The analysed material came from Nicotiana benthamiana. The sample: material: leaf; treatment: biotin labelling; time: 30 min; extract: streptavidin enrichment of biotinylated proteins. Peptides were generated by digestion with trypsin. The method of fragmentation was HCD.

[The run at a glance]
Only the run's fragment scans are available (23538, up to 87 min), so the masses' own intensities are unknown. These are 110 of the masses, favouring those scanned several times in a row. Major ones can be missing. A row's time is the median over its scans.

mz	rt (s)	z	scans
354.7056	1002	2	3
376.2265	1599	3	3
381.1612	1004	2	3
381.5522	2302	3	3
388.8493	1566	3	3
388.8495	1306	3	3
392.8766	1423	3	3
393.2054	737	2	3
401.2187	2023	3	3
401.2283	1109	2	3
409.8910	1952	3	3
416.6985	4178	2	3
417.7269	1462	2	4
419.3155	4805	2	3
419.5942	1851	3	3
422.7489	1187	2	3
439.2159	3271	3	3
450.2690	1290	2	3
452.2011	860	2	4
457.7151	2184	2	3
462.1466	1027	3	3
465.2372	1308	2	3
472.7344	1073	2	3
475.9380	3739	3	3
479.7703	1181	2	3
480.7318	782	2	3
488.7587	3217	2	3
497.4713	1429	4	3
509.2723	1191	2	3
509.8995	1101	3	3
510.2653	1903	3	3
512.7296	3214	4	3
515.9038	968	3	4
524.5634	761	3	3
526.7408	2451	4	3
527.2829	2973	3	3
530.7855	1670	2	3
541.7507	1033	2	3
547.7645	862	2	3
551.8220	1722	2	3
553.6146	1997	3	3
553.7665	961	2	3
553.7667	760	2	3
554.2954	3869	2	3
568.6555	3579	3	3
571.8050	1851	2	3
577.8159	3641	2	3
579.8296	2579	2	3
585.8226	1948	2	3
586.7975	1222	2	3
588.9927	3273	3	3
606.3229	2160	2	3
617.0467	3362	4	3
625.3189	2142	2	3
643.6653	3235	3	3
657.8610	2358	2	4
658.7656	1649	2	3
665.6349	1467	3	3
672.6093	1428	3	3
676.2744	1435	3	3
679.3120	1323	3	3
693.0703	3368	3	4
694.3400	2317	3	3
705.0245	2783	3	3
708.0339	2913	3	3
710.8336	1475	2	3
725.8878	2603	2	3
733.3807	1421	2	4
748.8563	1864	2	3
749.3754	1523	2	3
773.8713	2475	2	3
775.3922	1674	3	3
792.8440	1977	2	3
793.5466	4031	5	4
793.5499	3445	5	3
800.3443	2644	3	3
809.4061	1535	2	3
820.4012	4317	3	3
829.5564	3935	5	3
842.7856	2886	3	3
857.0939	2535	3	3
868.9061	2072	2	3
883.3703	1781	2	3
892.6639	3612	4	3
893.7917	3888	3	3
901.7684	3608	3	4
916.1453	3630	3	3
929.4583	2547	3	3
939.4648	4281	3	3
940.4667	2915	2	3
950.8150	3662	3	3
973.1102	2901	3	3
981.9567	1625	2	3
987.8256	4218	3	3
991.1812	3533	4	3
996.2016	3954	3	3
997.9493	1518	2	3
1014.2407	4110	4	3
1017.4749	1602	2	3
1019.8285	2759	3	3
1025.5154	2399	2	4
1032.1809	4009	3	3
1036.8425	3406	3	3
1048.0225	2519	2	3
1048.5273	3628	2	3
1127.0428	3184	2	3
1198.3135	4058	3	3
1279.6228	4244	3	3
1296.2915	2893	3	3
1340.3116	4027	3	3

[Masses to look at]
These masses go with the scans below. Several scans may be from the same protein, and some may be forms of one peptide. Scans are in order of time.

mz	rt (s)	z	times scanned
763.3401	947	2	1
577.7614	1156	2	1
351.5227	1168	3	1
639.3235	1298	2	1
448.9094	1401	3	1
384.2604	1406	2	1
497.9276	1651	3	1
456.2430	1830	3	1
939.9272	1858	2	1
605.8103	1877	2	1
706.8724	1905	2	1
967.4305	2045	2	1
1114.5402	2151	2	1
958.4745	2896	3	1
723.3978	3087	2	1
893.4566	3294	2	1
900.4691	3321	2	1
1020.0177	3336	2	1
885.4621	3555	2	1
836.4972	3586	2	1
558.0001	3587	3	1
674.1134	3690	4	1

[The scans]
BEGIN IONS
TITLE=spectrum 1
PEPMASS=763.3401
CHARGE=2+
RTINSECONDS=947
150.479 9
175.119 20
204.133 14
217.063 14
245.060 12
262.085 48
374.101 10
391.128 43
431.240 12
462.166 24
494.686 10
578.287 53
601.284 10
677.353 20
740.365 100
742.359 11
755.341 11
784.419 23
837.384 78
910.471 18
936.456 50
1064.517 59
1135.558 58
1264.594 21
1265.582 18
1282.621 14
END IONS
Peak labels: 175.119 -> y(1), 245.060 -> b(2)-NH3, 262.085 -> b(2), 374.101 -> b(3)-NH3, 391.128 -> b(3), 462.166 -> b(4), 578.287 -> y(5), 677.353 -> y(6), 837.384 -> y(7), 936.456 -> y(8), 1064.517 -> y(9), 1135.558 -> y(10), 1264.594 -> y(11)
Peptide call: M[Oxidation]NEAQVC[Carbamidomethyl]VSTTNR, confident
Source protein: 3-isopropylmalate dehydratase large subunit, chloroplastic-like (LOC107830165, A0AC58SN93, Nicotiana tabacum)

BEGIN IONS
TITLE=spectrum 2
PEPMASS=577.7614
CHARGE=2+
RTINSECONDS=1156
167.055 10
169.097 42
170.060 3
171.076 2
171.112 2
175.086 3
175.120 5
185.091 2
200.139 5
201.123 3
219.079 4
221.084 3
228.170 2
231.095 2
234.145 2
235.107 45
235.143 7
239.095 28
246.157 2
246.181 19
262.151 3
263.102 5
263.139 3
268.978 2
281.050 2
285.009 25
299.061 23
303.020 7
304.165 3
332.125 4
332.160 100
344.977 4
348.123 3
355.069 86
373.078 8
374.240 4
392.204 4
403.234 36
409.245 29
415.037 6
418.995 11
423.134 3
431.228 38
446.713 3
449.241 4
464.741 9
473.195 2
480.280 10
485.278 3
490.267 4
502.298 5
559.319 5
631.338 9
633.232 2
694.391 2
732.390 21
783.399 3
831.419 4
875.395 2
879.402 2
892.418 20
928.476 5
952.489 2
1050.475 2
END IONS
Peak labels: 235.107 -> a(2), 263.102 -> b(2), 374.240 -> y(3), 423.134 -> b(3), 446.713 -> y(7)++, 502.298 -> y(4), 631.338 -> y(5), 732.390 -> y(6), 875.395 -> y(7)-NH3, 892.418 -> y(7)
Peptide call: DFC[Carbamidomethyl]TEQNIK, confident
Source protein: 3-isopropylmalate dehydratase large subunit, chloroplastic-like (LOC107830165, A0AC58SN93, Nicotiana tabacum)

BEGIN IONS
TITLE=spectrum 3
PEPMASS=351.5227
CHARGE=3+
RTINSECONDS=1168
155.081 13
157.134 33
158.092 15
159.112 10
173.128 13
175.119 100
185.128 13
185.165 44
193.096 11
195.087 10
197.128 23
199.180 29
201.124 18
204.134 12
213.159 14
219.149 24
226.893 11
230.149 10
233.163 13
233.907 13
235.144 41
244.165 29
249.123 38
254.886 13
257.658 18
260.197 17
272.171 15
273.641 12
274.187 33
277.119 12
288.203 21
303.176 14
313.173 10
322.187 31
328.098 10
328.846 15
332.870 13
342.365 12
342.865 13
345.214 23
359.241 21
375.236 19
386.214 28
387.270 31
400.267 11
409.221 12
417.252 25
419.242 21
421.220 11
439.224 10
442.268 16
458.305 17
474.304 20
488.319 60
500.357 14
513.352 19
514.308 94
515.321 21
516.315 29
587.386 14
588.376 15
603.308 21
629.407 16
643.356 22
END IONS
Peak labels: 235.144 -> a(2), 257.658 -> y(4)++, 313.173 -> y(5)-H2O++, 417.252 -> y(3), 514.308 -> y(4), 643.356 -> y(5)
Peptide call: YVFEPNRK, fairly confident
Source protein: a variant or close relative of UDP-glucose 4,6-dehydratase (LOC104232298, A0A1U7X275, Nicotiana sylvestris)

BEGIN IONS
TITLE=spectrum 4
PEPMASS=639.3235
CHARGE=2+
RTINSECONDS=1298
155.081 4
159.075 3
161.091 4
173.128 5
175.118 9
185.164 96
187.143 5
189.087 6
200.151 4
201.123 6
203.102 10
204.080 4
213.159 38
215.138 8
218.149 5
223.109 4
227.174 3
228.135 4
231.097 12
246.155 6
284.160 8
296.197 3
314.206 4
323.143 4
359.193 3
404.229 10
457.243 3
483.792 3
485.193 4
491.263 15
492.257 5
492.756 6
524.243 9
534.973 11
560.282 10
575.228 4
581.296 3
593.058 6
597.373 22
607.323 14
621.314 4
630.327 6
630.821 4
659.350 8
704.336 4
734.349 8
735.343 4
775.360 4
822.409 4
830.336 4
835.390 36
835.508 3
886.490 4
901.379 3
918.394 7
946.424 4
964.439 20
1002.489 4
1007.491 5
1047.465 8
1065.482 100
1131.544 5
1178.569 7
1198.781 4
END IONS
Peak labels: 185.164 -> a(2), 187.143 -> internal IT-CO, 201.123 -> y(2)-NH3, 203.102 -> internal TE-CO, 213.159 -> b(2), 215.138 -> internal IT, 218.149 -> y(2), 231.097 -> internal TE, 296.197 -> b(3)-H2O, 314.206 -> b(3), 404.229 -> y(3), 491.263 -> y(4), 524.243 -> y(9)-H2O++, 630.327 -> parent-H2O++, 630.821 -> parent-NH3++, 734.349 -> y(6), 835.390 -> y(7), 946.424 -> y(8)-H2O, 964.439 -> y(8), 1047.465 -> y(9)-H2O, 1065.482 -> y(9), 1131.544 -> b(10), 1178.569 -> y(10)
Peptide call: VITETNESWAK, confident
Source protein: inorganic diphosphatase (LOC104220081, A0A1U7W3J4, Nicotiana sylvestris)

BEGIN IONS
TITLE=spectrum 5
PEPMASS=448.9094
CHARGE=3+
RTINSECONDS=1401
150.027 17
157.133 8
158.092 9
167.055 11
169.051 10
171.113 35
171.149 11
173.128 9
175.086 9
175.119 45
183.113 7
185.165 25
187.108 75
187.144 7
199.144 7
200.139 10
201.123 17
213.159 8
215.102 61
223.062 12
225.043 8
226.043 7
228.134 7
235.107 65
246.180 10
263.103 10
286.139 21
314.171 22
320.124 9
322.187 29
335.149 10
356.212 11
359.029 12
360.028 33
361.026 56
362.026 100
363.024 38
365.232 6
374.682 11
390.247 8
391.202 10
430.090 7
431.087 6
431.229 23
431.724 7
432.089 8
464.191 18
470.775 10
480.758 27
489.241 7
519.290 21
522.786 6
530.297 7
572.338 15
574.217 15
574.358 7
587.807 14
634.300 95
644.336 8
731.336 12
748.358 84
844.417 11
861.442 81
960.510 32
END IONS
Peak labels: 158.092 -> y(1)-NH3, 171.113 -> b(2), 175.119 -> y(1), 286.139 -> b(3), 314.171 -> internal DVV, 374.682 -> y(6)++, 390.247 -> y(3), 431.229 -> y(7)++, 480.758 -> y(8)++, 519.290 -> y(4), 530.297 -> y(9)++, 587.807 -> y(10)++, 731.336 -> y(6)-NH3, 748.358 -> y(6), 844.417 -> y(7)-NH3, 861.442 -> y(7), 960.510 -> y(8)
Peptide call: GIDVVLNDESKR, confident
Source protein: Heat shock 70 kDa protein 15-like (LOC107784103, A0A1S3Z8Y2, Nicotiana tabacum)

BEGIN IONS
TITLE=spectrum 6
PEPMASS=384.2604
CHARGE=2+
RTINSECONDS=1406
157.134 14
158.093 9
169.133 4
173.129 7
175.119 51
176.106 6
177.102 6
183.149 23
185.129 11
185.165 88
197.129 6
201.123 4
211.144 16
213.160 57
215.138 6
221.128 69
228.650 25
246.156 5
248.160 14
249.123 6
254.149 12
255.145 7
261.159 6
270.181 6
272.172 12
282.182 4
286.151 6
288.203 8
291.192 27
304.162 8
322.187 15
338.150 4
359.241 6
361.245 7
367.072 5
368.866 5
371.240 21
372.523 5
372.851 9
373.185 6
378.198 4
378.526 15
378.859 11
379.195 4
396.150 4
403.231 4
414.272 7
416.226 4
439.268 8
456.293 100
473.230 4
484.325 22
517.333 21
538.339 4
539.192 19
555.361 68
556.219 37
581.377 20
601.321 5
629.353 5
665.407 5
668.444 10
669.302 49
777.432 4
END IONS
Peak labels: 157.134 -> internal IA-CO, 158.093 -> y(1)-NH3, 169.133 -> internal VP-CO, 175.119 -> y(1), 183.149 -> internal PI-CO, 185.129 -> internal IA, 185.165 -> a(2), 197.129 -> internal VP, 211.144 -> internal PI, 213.160 -> b(2), 228.650 -> y(4)++, 246.156 -> y(2), 282.182 -> internal PIA, 359.241 -> y(3), 439.268 -> y(4)-NH3, 456.293 -> y(4), 538.339 -> y(5)-NH3, 555.361 -> y(5), 668.444 -> y(6)
Peptide call: VIVPIAR, confident
Source protein: Protein NRT1/ PTR FAMILY 8.3-like isoform X1 (LOC104248926, A0A1U7YXX9, Nicotiana sylvestris)

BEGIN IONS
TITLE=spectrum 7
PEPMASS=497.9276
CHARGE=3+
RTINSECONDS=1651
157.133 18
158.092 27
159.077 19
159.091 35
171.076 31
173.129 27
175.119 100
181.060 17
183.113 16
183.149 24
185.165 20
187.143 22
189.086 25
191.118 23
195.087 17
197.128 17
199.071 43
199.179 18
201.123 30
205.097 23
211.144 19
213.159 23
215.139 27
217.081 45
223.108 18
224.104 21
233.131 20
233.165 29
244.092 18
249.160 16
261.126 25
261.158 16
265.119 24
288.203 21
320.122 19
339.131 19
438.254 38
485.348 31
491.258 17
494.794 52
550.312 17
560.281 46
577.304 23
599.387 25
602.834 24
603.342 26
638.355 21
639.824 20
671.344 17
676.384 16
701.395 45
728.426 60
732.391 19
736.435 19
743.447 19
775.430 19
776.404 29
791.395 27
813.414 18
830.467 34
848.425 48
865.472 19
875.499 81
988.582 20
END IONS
Peak labels: 189.086 -> a(2), 199.071 -> b(2)-H2O, 217.081 -> b(2), 438.254 -> y(7)++, 485.348 -> y(4), 494.794 -> y(8)++, 550.312 -> y(9)-H2O++, 599.387 -> y(5), 602.834 -> y(10)++, 638.355 -> y(11)++, 728.426 -> y(6), 875.499 -> y(7), 988.582 -> y(8)
Peptide call: ESASEIFENPIKK, confident
Source protein: Protein disulfide-isomerase (LOC104227929, A0A1U7WMU3, Nicotiana sylvestris)

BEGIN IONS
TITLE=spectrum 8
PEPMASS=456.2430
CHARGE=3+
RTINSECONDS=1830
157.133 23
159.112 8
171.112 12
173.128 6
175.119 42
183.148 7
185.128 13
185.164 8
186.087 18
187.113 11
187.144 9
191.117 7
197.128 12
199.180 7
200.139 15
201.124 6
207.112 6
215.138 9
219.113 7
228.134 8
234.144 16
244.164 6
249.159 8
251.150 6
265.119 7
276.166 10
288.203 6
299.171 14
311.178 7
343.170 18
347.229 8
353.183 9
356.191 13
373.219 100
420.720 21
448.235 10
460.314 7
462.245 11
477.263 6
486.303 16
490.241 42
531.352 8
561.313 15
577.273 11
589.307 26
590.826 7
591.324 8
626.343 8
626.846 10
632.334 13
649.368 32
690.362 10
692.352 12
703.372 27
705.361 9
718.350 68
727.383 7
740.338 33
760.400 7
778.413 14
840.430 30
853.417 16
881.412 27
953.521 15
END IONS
Peak labels: 175.119 -> y(1), 187.113 -> y(3)++, 276.166 -> y(2), 343.170 -> b(3), 356.191 -> y(3)-NH3, 373.219 -> y(3), 462.245 -> a(4), 486.303 -> y(4), 490.241 -> b(4), 561.313 -> a(5), 589.307 -> b(5), 632.334 -> y(5)-NH3, 649.368 -> y(5), 718.350 -> b(6), 760.400 -> y(6)-H2O, 778.413 -> y(6), 853.417 -> a(7), 881.412 -> b(7)
Peptide call: RGEFVEYIPTR, confident
Source protein: Delta(24)-sterol reductase (LOC104247240, A0A1U7YHU9, Nicotiana sylvestris)
Likely co-fragmented peptide: LANILHANELTR (3+), giving 185.128 -> b(2), 299.171 -> b(3), 703.372 -> y(6), 840.430 -> y(7), 953.521 -> y(8)

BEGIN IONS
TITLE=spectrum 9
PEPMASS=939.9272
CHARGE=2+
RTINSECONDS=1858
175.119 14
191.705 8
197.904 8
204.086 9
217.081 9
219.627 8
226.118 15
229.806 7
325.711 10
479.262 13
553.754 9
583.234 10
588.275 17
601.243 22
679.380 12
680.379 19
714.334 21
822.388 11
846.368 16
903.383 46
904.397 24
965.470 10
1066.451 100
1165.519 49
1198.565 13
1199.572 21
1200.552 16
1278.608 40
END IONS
Peak labels: 175.119 -> y(1), 583.234 -> b(6)-H2O, 588.275 -> y(5), 601.243 -> b(6), 714.334 -> b(7), 846.368 -> y(8), 903.383 -> y(9), 1066.451 -> y(10), 1165.519 -> y(11), 1278.608 -> y(12)
Peptide call: DGQ[Deamidated]EGLLVYGGNSPSNDR, fairly confident
Source protein: Nitrile-specifier protein 5-like (LOC104239929, A0A1U7Y167, Nicotiana sylvestris)

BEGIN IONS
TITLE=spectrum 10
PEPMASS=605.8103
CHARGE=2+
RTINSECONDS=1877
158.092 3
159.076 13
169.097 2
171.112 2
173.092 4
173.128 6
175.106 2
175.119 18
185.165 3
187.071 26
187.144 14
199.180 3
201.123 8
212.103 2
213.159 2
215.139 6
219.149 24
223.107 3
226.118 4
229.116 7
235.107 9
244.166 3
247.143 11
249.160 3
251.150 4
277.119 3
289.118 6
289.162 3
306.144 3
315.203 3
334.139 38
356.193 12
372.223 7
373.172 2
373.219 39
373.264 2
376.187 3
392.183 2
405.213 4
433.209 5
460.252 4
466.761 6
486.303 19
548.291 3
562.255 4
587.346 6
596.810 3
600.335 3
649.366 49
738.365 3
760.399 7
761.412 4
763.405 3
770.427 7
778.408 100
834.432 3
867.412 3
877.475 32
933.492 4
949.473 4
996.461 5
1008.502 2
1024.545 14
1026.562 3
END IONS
Against scan 8, the neutral mass is about 156.10 Da lighter. Recurring here: scan 8's y(1), y(3), y(4), y(5) and y(6). Shifted by that mass: scan 8's b(3) to 187.071 (b(2) here), b(4) to 334.139 (b(3) here), b(5) to 433.209 (b(4) here), b(6) to 562.255 (b(5) here).
Peak labels: 158.092 -> y(1)-NH3, 159.076 -> a(2), 175.119 -> y(1), 187.071 -> b(2), 201.123 -> internal VE-CO, 219.149 -> internal FV-CO, 229.116 -> internal VE, 247.143 -> internal FV, 277.119 -> internal EF, 306.144 -> a(3), 334.139 -> b(3), 356.193 -> y(3)-NH3, 373.219 -> y(3), 376.187 -> internal EFV, 392.183 -> internal VEY, 405.213 -> a(4), 433.209 -> b(4), 486.303 -> y(4), 562.255 -> b(5), 649.366 -> y(5), 760.399 -> y(6)-H2O, 778.408 -> y(6), 877.475 -> y(7), 1024.545 -> y(8)
Peptide call: GEFVEYIPTR, confident
Source protein: Delta(24)-sterol reductase (LOC104247240, A0A1U7YHU9, Nicotiana sylvestris)

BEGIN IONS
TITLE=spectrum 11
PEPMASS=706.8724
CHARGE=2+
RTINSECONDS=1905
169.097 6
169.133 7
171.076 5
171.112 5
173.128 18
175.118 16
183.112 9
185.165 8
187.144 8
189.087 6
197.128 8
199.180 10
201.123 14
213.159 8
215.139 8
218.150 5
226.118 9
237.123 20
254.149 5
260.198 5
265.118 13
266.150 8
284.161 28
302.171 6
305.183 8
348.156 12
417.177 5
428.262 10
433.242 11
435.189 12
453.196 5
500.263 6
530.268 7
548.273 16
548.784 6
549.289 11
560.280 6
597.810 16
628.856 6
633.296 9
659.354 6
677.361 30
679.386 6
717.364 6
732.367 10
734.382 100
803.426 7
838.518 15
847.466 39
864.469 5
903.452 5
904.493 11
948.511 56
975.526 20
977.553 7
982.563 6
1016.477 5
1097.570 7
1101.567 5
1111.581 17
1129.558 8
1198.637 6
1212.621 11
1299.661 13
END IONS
Peak labels: 171.076 -> internal ST-H2O, 171.112 -> internal IG, 173.128 -> a(2), 183.112 -> b(2)-H2O, 187.144 -> internal TI-CO, 189.087 -> internal ST, 197.128 -> internal TI-H2O, 201.123 -> b(2), 215.139 -> internal TI, 218.150 -> y(2), 237.123 -> internal TY-CO, 265.118 -> internal TY, 284.161 -> b(3)-H2O, 302.171 -> b(3), 305.183 -> y(3), 433.242 -> y(4), 453.196 -> internal STYT, 548.273 -> b(5)-H2O, 597.810 -> y(11)-H2O++, 659.354 -> y(6)-H2O, 677.361 -> y(6), 717.364 -> y(7)-NH3, 734.382 -> y(7), 847.466 -> y(8), 948.511 -> y(9), 1111.581 -> y(10), 1212.621 -> y(11), 1299.661 -> y(12)
Peptide call: ISTYTIGPFQSAK, confident
Source protein: Heat shock 70 kDa protein 15-like (LOC107784103, A0A1S3Z8Y2, Nicotiana tabacum)

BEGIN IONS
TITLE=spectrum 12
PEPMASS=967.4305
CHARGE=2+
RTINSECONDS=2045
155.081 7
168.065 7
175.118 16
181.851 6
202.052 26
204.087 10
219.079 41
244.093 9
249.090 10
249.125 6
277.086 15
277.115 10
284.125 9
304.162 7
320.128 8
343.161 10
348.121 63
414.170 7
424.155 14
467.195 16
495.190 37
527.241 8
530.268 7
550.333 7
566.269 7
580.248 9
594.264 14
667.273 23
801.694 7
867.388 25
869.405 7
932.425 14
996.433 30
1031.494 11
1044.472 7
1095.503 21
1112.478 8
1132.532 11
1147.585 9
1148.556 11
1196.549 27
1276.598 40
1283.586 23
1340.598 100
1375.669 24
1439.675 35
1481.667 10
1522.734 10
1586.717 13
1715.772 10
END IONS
Peak labels: 155.081 -> b(2)-CH4SO, 175.118 -> y(1), 219.079 -> b(2), 249.090 -> internal M[Oxidation]E-CO, 277.086 -> internal M[Oxidation]E, 284.125 -> b(3)-CH4SO, 304.162 -> y(2), 320.128 -> a(3), 348.121 -> b(3), 424.155 -> internal M[Oxidation]EF, 467.195 -> a(4), 495.190 -> b(4), 566.269 -> a(5), 580.248 -> y(4), 594.264 -> b(5), 667.273 -> y(5), 867.388 -> y(7), 996.433 -> y(8), 1095.503 -> y(9), 1196.549 -> y(10), 1276.598 -> y(12)-CH4SO, 1283.586 -> y(11), 1340.598 -> y(12), 1375.669 -> y(13)-CH4SO, 1439.675 -> y(13), 1522.734 -> y(14)-CH4SO, 1586.717 -> y(14), 1715.772 -> y(15)
Peptide call: AM[Oxidation]EFVGSTVESLSM[Oxidation]EER, confident
Source protein: 3-isopropylmalate dehydratase large subunit, chloroplastic-like (LOC107830165, A0AC58SN93, Nicotiana tabacum)

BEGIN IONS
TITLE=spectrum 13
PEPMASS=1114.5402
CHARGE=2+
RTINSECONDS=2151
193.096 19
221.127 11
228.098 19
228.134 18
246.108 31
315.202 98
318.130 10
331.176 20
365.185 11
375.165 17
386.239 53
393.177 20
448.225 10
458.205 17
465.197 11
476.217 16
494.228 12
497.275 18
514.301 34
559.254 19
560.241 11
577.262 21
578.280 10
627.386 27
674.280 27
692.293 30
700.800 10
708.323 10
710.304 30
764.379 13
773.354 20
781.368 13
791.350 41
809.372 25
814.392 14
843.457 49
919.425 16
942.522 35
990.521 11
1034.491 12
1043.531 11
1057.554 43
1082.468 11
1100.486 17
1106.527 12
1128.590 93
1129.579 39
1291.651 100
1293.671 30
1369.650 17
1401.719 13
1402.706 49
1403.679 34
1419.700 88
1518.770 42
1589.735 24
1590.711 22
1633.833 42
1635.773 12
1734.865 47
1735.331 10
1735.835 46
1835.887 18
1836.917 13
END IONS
Peak labels: 228.098 -> b(3)-H2O, 228.134 -> internal VQ, 246.108 -> b(3), 315.202 -> y(3), 318.130 -> internal TTD, 365.185 -> a(4), 375.165 -> b(4)-H2O, 386.239 -> y(4), 393.177 -> b(4), 465.197 -> internal FTTD, 476.217 -> b(5)-H2O, 494.228 -> b(5), 497.275 -> y(5)-NH3, 514.301 -> y(5), 577.262 -> b(6)-H2O, 627.386 -> y(6), 692.293 -> b(7)-H2O, 710.304 -> b(7), 781.368 -> a(8), 791.350 -> b(8)-H2O, 809.372 -> b(8), 843.457 -> y(8), 919.425 -> b(9)-H2O, 942.522 -> y(9), 1057.554 -> y(10), 1082.468 -> b(10)-H2O, 1100.486 -> b(10), 1128.590 -> y(11), 1291.651 -> y(12), 1401.719 -> y(13)-H2O, 1402.706 -> y(13)-NH3, 1419.700 -> y(13), 1518.770 -> y(14), 1633.833 -> y(15), 1734.865 -> y(16), 1835.887 -> y(17)
Peptide call: SGTFTTDVQYADVSELQAPAK, confident
Source protein: a variant or close relative of Heat shock 70 kDa protein 15-like (LOC107784103, A0A1S3Z8Y2, Nicotiana tabacum)

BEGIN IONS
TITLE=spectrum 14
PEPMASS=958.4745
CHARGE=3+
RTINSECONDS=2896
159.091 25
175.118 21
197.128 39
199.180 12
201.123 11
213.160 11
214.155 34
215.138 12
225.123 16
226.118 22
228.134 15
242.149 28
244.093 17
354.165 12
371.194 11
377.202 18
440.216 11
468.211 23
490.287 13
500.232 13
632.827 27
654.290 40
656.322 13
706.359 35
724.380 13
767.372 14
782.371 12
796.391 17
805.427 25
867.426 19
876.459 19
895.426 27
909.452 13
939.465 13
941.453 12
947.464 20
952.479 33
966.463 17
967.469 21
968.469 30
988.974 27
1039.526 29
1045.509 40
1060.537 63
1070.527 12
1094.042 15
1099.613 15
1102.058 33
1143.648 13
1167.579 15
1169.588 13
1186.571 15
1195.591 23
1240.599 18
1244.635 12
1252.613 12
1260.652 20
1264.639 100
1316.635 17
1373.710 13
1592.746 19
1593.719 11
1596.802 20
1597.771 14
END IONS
Peak labels: 159.091 -> imm W, 197.128 -> internal LT-H2O, 214.155 -> a(2), 215.138 -> internal LT, 225.123 -> b(2)-NH3, 226.118 -> internal QP, 242.149 -> b(2), 244.093 -> internal EN, 354.165 -> b(3)-NH3, 371.194 -> b(3), 377.202 -> y(3), 468.211 -> b(4)-NH3, 490.287 -> y(4), 632.827 -> y(11)++, 654.290 -> b(5)-NH3, 706.359 -> y(6), 767.372 -> b(6)-NH3, 796.391 -> b(13)-H2O++, 805.427 -> y(7), 867.426 -> y(15)++, 876.459 -> y(8), 952.479 -> parent-H2O+++, 988.974 -> y(17)++, 1039.526 -> y(9), 1045.509 -> y(18)++, 1102.058 -> y(19)++, 1167.579 -> y(10), 1186.571 -> y(20)-NH3++, 1240.599 -> b(21)-NH3++, 1264.639 -> y(11), 1316.635 -> y(22)++, 1592.746 -> b(13)-NH3, 1596.802 -> y(14)
Peptide call: QLENWLIENHGFQPQYAVSELTEK, confident
Source protein: Delta(24)-sterol reductase (LOC104247240, A0A1U7YHU9, Nicotiana sylvestris)

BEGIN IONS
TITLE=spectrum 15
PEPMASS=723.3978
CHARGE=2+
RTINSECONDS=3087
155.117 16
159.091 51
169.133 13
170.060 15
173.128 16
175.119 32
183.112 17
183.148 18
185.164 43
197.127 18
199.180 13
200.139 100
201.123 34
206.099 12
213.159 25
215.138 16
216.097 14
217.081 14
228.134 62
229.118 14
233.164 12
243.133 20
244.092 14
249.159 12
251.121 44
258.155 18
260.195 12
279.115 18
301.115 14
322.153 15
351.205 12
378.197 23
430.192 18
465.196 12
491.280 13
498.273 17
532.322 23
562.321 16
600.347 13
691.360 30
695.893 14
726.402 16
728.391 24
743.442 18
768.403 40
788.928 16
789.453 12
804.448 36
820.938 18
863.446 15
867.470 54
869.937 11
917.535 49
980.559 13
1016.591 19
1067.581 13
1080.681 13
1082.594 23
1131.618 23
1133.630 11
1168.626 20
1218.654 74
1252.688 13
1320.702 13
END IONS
Peak labels: 200.139 -> a(2), 228.134 -> b(2), 378.197 -> y(4), 430.192 -> b(4), 491.280 -> y(5), 562.321 -> y(6), 691.360 -> y(7), 804.448 -> y(8), 917.535 -> y(9), 1016.591 -> y(10), 1131.618 -> y(11), 1218.654 -> y(12)
Peptide call: NLSDVLLEAISSGK, confident
Source protein: Peroxisomal adenine nucleotide carrier 1 (LOC107816269, A0A1S4C8M3, Nicotiana tabacum)

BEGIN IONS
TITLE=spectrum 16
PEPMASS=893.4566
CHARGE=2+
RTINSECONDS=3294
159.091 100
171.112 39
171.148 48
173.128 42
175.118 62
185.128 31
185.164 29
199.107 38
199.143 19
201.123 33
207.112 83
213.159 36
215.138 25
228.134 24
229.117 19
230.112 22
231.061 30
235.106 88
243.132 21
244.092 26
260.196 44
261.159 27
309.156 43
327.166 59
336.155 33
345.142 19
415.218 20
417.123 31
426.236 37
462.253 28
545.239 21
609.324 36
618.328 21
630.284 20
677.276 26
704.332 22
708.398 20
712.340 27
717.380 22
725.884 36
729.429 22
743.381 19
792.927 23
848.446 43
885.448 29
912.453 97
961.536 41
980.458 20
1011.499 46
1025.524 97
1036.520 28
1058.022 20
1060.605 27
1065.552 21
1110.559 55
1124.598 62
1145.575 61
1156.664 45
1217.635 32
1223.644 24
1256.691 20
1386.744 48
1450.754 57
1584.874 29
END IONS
Peak labels: 207.112 -> a(2), 235.106 -> b(2), 260.196 -> y(2), 309.156 -> internal PTQ-H2O, 327.166 -> internal PTQ, 336.155 -> b(3), 426.236 -> internal PTQV, 462.253 -> y(4), 609.324 -> y(5), 618.328 -> y(11)-NH3++, 708.398 -> y(6), 717.380 -> y(13)-NH3++, 725.884 -> y(13)++, 743.381 -> b(7)-H2O, 848.446 -> y(8)-CH4SO, 912.453 -> y(8), 961.536 -> y(9)-CH4SO, 1025.524 -> y(9), 1060.605 -> y(10)-CH4SO, 1124.598 -> y(10), 1450.754 -> y(13)
Peptide call: SFTPTQVLGM[Oxidation]VFSDLK, confident
Source protein: a variant or close relative of Heat shock 70 kDa protein 15-like (LOC107784103, A0A1S3Z8Y2, Nicotiana tabacum)

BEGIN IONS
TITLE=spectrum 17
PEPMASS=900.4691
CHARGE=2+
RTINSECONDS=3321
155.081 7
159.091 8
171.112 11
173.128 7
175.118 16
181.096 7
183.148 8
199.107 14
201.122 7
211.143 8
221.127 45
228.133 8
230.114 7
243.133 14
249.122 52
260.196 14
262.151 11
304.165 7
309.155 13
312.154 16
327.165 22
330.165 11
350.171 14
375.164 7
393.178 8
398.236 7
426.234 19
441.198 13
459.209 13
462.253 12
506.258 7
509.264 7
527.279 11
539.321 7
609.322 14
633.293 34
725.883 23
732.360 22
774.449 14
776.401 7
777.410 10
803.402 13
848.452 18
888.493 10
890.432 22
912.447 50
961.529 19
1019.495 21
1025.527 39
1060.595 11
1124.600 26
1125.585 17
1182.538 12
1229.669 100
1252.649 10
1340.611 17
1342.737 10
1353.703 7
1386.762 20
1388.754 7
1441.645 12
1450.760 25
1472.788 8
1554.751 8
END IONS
Peak labels: 221.127 -> a(2), 249.122 -> b(2), 260.196 -> y(2), 309.155 -> internal PTQ-H2O, 327.165 -> internal PTQ, 350.171 -> b(3), 398.236 -> internal QVLG, 426.234 -> internal PTQV, 462.253 -> y(4), 539.321 -> internal PTQVL, 609.322 -> y(5), 725.883 -> y(13)++, 776.401 -> y(14)++, 848.452 -> y(8)-CH4SO, 888.493 -> b(8), 912.447 -> y(8), 961.529 -> y(9)-CH4SO, 1025.527 -> y(9), 1060.595 -> y(10)-CH4SO, 1124.600 -> y(10), 1252.649 -> y(11), 1353.703 -> y(12), 1386.762 -> y(13)-CH4SO, 1450.760 -> y(13)
Peptide call: TFTPTQVLGM[Oxidation]VFSDLK, confident
Source protein: Heat shock 70 kDa protein 15-like (LOC107784103, A0A1S3Z8Y2, Nicotiana tabacum)

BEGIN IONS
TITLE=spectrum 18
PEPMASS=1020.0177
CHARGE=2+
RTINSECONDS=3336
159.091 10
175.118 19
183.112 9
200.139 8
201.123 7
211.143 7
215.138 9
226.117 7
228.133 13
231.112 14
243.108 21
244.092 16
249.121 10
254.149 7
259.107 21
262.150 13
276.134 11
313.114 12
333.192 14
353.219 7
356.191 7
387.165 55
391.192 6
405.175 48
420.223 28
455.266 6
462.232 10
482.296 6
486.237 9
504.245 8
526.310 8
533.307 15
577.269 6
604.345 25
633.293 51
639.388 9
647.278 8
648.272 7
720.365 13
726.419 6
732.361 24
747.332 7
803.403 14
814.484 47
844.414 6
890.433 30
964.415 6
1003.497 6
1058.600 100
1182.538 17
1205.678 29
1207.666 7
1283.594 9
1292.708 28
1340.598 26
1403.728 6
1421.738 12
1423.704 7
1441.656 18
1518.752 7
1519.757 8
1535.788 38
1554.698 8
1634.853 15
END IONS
Peak labels: 159.091 -> imm W, 183.112 -> internal LS-H2O, 200.139 -> internal QV-CO, 201.123 -> internal LS, 211.143 -> internal PI, 228.133 -> internal QV, 244.092 -> internal NE, 249.121 -> a(2), 259.107 -> b(2)-H2O, 276.134 -> internal FQ, 333.192 -> y(2), 387.165 -> b(3)-H2O, 405.175 -> b(3), 420.223 -> y(3), 455.266 -> internal PFPI, 482.296 -> internal PIALS, 486.237 -> b(4)-H2O, 504.245 -> b(4), 533.307 -> y(4), 604.345 -> y(5), 639.388 -> internal PFPIAL, 747.332 -> b(6), 814.484 -> y(7), 964.415 -> b(8)-NH3, 1058.600 -> y(9), 1205.678 -> y(10), 1292.708 -> y(11), 1403.728 -> y(12)-H2O, 1421.738 -> y(12), 1518.752 -> y(13)-NH3, 1519.757 -> y(13)-NH3 isotope, 1535.788 -> y(13), 1634.853 -> y(14)
Peptide call: EFQVNESFPFPIALSWK, confident
Source protein: Heat shock 70 kDa protein 15-like (LOC107784103, A0A1S3Z8Y2, Nicotiana tabacum)

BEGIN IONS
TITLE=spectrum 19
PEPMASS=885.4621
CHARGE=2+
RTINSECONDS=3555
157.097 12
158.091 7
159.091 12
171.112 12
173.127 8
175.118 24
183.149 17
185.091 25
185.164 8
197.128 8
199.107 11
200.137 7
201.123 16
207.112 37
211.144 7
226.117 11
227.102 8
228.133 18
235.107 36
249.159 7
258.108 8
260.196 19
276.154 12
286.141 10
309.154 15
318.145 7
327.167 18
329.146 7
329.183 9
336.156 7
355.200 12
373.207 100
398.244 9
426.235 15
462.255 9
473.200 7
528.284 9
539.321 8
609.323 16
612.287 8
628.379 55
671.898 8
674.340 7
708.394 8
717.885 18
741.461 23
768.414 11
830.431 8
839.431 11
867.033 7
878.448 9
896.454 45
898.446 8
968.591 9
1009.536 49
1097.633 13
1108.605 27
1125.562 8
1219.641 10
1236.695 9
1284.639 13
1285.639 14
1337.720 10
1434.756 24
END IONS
Compared with scan 16, the neutral mass is about 15.99 Da lighter. Shared peaks include that scan's b(2), b(3), y(2), y(4), y(5) and y(6). Moved by the same mass, divided by the ion's charge: that scan's y(8) to 896.454, y(9) to 1009.536, y(10) to 1108.605, y(13) to 1434.756, y(13)++ to 717.885.
Peak labels: 207.112 -> a(2), 235.107 -> b(2), 260.196 -> y(2), 309.154 -> internal PTQ-H2O, 318.145 -> b(3)-H2O, 327.167 -> internal PTQ, 329.183 -> internal TQV, 336.156 -> b(3), 426.235 -> internal PTQV, 462.255 -> y(4), 539.321 -> internal PTQVL, 609.323 -> y(5), 708.394 -> y(6), 717.885 -> y(13)++, 768.414 -> y(14)++, 839.431 -> y(7), 878.448 -> y(8)-H2O, 896.454 -> y(8), 1009.536 -> y(9), 1108.605 -> y(10), 1219.641 -> y(11)-NH3, 1337.720 -> y(12), 1434.756 -> y(13)
Peptide call: SFTPTQVLGMVFSDLK, confident
Source protein: a variant or close relative of Heat shock 70 kDa protein 15-like (LOC107784103, A0A1S3Z8Y2, Nicotiana tabacum)

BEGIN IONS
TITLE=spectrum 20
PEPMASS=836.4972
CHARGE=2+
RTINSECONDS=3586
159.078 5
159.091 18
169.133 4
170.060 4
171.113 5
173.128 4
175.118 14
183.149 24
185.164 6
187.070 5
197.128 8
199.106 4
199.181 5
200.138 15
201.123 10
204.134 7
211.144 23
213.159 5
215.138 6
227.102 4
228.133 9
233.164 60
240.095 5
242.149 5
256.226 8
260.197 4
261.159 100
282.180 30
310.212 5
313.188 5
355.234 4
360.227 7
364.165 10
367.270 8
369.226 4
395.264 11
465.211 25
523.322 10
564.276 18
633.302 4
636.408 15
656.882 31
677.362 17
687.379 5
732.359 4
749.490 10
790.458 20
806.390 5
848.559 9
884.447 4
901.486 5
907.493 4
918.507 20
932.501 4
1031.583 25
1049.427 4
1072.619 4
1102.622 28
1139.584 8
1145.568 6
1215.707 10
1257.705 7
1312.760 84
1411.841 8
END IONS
Peak labels: 169.133 -> internal VP-CO, 173.128 -> internal VT-CO, 183.149 -> internal PL-CO, 185.164 -> internal LV-CO, 197.128 -> internal VP, 201.123 -> internal VT, 204.134 -> y(2), 211.144 -> internal PL, 213.159 -> internal LV, 233.164 -> a(2), 242.149 -> internal LQ, 261.159 -> b(2), 282.180 -> internal PLA, 310.212 -> internal VPL, 313.188 -> internal ALQ, 355.234 -> internal LQL, 360.227 -> b(3), 364.165 -> y(3), 395.264 -> internal PLAL, 465.211 -> y(4), 523.322 -> internal PLALQ, 564.276 -> y(5), 636.408 -> internal PLALQL, 656.882 -> y(12)++, 677.362 -> y(6), 790.458 -> y(7), 901.486 -> y(8)-NH3, 918.507 -> y(8), 1031.583 -> y(9), 1102.622 -> y(10), 1215.707 -> y(11), 1312.760 -> y(12), 1411.841 -> y(13)
Peptide call: IFVPLALQLLVTC[Carbamidomethyl]GK, confident
Source protein: Repetitive proline-rich cell wall protein 1 (LOC104240277, A0A1U7Y3P3, Nicotiana sylvestris)

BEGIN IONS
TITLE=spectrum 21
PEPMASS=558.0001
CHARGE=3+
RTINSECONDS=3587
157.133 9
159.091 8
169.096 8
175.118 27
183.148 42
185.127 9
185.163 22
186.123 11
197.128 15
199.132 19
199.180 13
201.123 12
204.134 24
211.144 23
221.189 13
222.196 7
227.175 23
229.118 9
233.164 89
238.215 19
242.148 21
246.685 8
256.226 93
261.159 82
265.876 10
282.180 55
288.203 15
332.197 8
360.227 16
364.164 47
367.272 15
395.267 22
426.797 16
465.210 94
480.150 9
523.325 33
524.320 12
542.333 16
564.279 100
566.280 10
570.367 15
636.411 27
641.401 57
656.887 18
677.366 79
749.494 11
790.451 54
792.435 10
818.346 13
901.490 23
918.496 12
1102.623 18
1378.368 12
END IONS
Same neutral mass as scan 20, in a different charge state and at about the same time. Recurring here: that scan's y(3), y(4), y(5), y(6), y(7), y(8), y(10) and y(12)++.
Peak labels: 157.133 -> internal LA-CO, 183.148 -> internal PL-CO, 185.127 -> internal LA, 186.123 -> y(2)-H2O, 197.128 -> internal VP, 199.180 -> internal LL-CO, 201.123 -> internal VT, 204.134 -> y(2), 211.144 -> internal PL, 227.175 -> internal LL, 233.164 -> a(2), 242.148 -> internal LQ, 261.159 -> b(2), 282.180 -> internal PLA, 360.227 -> b(3), 364.164 -> y(3), 395.267 -> internal PLAL, 465.210 -> y(4), 523.325 -> internal PLALQ, 564.279 -> y(5), 570.367 -> b(5), 636.411 -> internal PLALQL, 641.401 -> b(6), 656.887 -> y(12)++, 677.366 -> y(6), 790.451 -> y(7), 901.490 -> y(8)-NH3, 918.496 -> y(8), 1102.623 -> y(10)
Peptide call: IFVPLALQLLVTC[Carbamidomethyl]GK, confident
Source protein: Repetitive proline-rich cell wall protein 1 (LOC104240277, A0A1U7Y3P3, Nicotiana sylvestris)

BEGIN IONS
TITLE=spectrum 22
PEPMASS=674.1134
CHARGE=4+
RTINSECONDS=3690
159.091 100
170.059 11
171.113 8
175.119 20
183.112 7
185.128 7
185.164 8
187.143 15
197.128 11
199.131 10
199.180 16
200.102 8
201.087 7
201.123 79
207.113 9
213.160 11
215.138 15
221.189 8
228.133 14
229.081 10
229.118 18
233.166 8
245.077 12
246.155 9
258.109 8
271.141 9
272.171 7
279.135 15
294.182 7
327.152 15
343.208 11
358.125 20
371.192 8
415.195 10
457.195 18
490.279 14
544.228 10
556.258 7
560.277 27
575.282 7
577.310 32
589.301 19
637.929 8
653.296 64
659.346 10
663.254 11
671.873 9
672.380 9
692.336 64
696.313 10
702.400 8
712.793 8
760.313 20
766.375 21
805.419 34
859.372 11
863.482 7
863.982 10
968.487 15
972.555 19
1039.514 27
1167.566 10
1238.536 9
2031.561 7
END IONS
Peak labels: 175.119 -> y(1), 187.143 -> a(2), 197.128 -> b(2)-H2O, 215.138 -> b(2), 271.141 -> internal VGN, 272.171 -> y(2), 343.208 -> y(3), 371.192 -> internal LQE, 490.279 -> y(4), 560.277 -> y(5)-NH3, 575.282 -> y(10)-H2O++, 577.310 -> y(5), 671.873 -> b(12)++, 672.380 -> b(12)++ isotope, 692.336 -> y(6), 805.419 -> y(7), 863.482 -> b(16)++, 863.982 -> b(16)++ isotope, 968.487 -> y(8), 972.555 -> b(9), 1039.514 -> y(9), 1167.566 -> y(10)
Peptide call: LTYKPVVGNLQEIAQAYIDSFAPR, confident
Source protein: Delta(24)-sterol reductase (LOC104247240, A0A1U7YHU9, Nicotiana sylvestris)

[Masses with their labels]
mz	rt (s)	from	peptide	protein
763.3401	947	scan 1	M[Oxidation]NEAQVC[Carbamidomethyl]VSTTNR	3-isopropylmalate dehydratase large subunit, chloroplastic-like (A0AC58SN93)
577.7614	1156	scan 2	DFC[Carbamidomethyl]TEQNIK	3-isopropylmalate dehydratase large subunit, chloroplastic-like (A0AC58SN93)
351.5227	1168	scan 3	YVFEPNRK	a variant or close relative of UDP-glucose 4,6-dehydratase (A0A1U7X275)
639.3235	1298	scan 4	VITETNESWAK	inorganic diphosphatase (A0A1U7W3J4)
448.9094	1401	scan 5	GIDVVLNDESKR	Heat shock 70 kDa protein 15-like (A0A1S3Z8Y2)
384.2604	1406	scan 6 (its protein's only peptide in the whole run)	VIVPIAR	Protein NRT1/ PTR FAMILY 8.3-like isoform X1 (A0A1U7YXX9) (rests on one peptide)
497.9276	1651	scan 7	ESASEIFENPIKK	Protein disulfide-isomerase (A0A1U7WMU3)
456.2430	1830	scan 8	RGEFVEYIPTR	Delta(24)-sterol reductase (A0A1U7YHU9)
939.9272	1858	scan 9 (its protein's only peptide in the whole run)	DGQ[Deamidated]EGLLVYGGNSPSNDR	Nitrile-specifier protein 5-like (A0A1U7Y167) (rests on one peptide)
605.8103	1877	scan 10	GEFVEYIPTR	Delta(24)-sterol reductase (A0A1U7YHU9)
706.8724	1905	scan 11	ISTYTIGPFQSAK	Heat shock 70 kDa protein 15-like (A0A1S3Z8Y2)
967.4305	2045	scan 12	AM[Oxidation]EFVGSTVESLSM[Oxidation]EER	3-isopropylmalate dehydratase large subunit, chloroplastic-like (A0AC58SN93)
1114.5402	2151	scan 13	SGTFTTDVQYADVSELQAPAK	a variant or close relative of Heat shock 70 kDa protein 15-like (A0A1S3Z8Y2)
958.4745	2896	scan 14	QLENWLIENHGFQPQYAVSELTEK	Delta(24)-sterol reductase (A0A1U7YHU9)
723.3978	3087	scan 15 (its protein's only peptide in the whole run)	NLSDVLLEAISSGK	Peroxisomal adenine nucleotide carrier 1 (A0A1S4C8M3) (rests on one peptide)
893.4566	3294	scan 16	SFTPTQVLGM[Oxidation]VFSDLK	a variant or close relative of Heat shock 70 kDa protein 15-like (A0A1S3Z8Y2)
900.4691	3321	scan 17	TFTPTQVLGM[Oxidation]VFSDLK	Heat shock 70 kDa protein 15-like (A0A1S3Z8Y2)
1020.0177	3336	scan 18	EFQVNESFPFPIALSWK	Heat shock 70 kDa protein 15-like (A0A1S3Z8Y2)
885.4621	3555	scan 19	SFTPTQVLGMVFSDLK	a variant or close relative of Heat shock 70 kDa protein 15-like (A0A1S3Z8Y2)
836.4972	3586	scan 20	IFVPLALQLLVTC[Carbamidomethyl]GK	Repetitive proline-rich cell wall protein 1 (A0A1U7Y3P3)
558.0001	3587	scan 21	IFVPLALQLLVTC[Carbamidomethyl]GK	Repetitive proline-rich cell wall protein 1 (A0A1U7Y3P3)
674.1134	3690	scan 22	LTYKPVVGNLQEIAQAYIDSFAPR	Delta(24)-sterol reductase (A0A1U7YHU9)

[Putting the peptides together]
- Scans 1, 2 and 12: 3 peptides of 3-isopropylmalate dehydratase large subunit, chloroplastic-like (LOC107830165, A0AC58SN93, Nicotiana tabacum). These scans cover residues 149-157, 270-286 and 458-470 of its 508 residues.
- Scans 5, 11, 13, 16, 17, 18 and 19: 6 peptides of Heat shock 70 kDa protein 15-like (LOC107784103, A0A1S3Z8Y2, Nicotiana tabacum) or of its close relatives.
- Scans 8, 10, 14 and 22: 4 peptides of Delta(24)-sterol reductase (LOC104247240, A0A1U7YHU9, Nicotiana sylvestris). These scans cover residues 237-260, 325-335 and 483-506 of its 567 residues.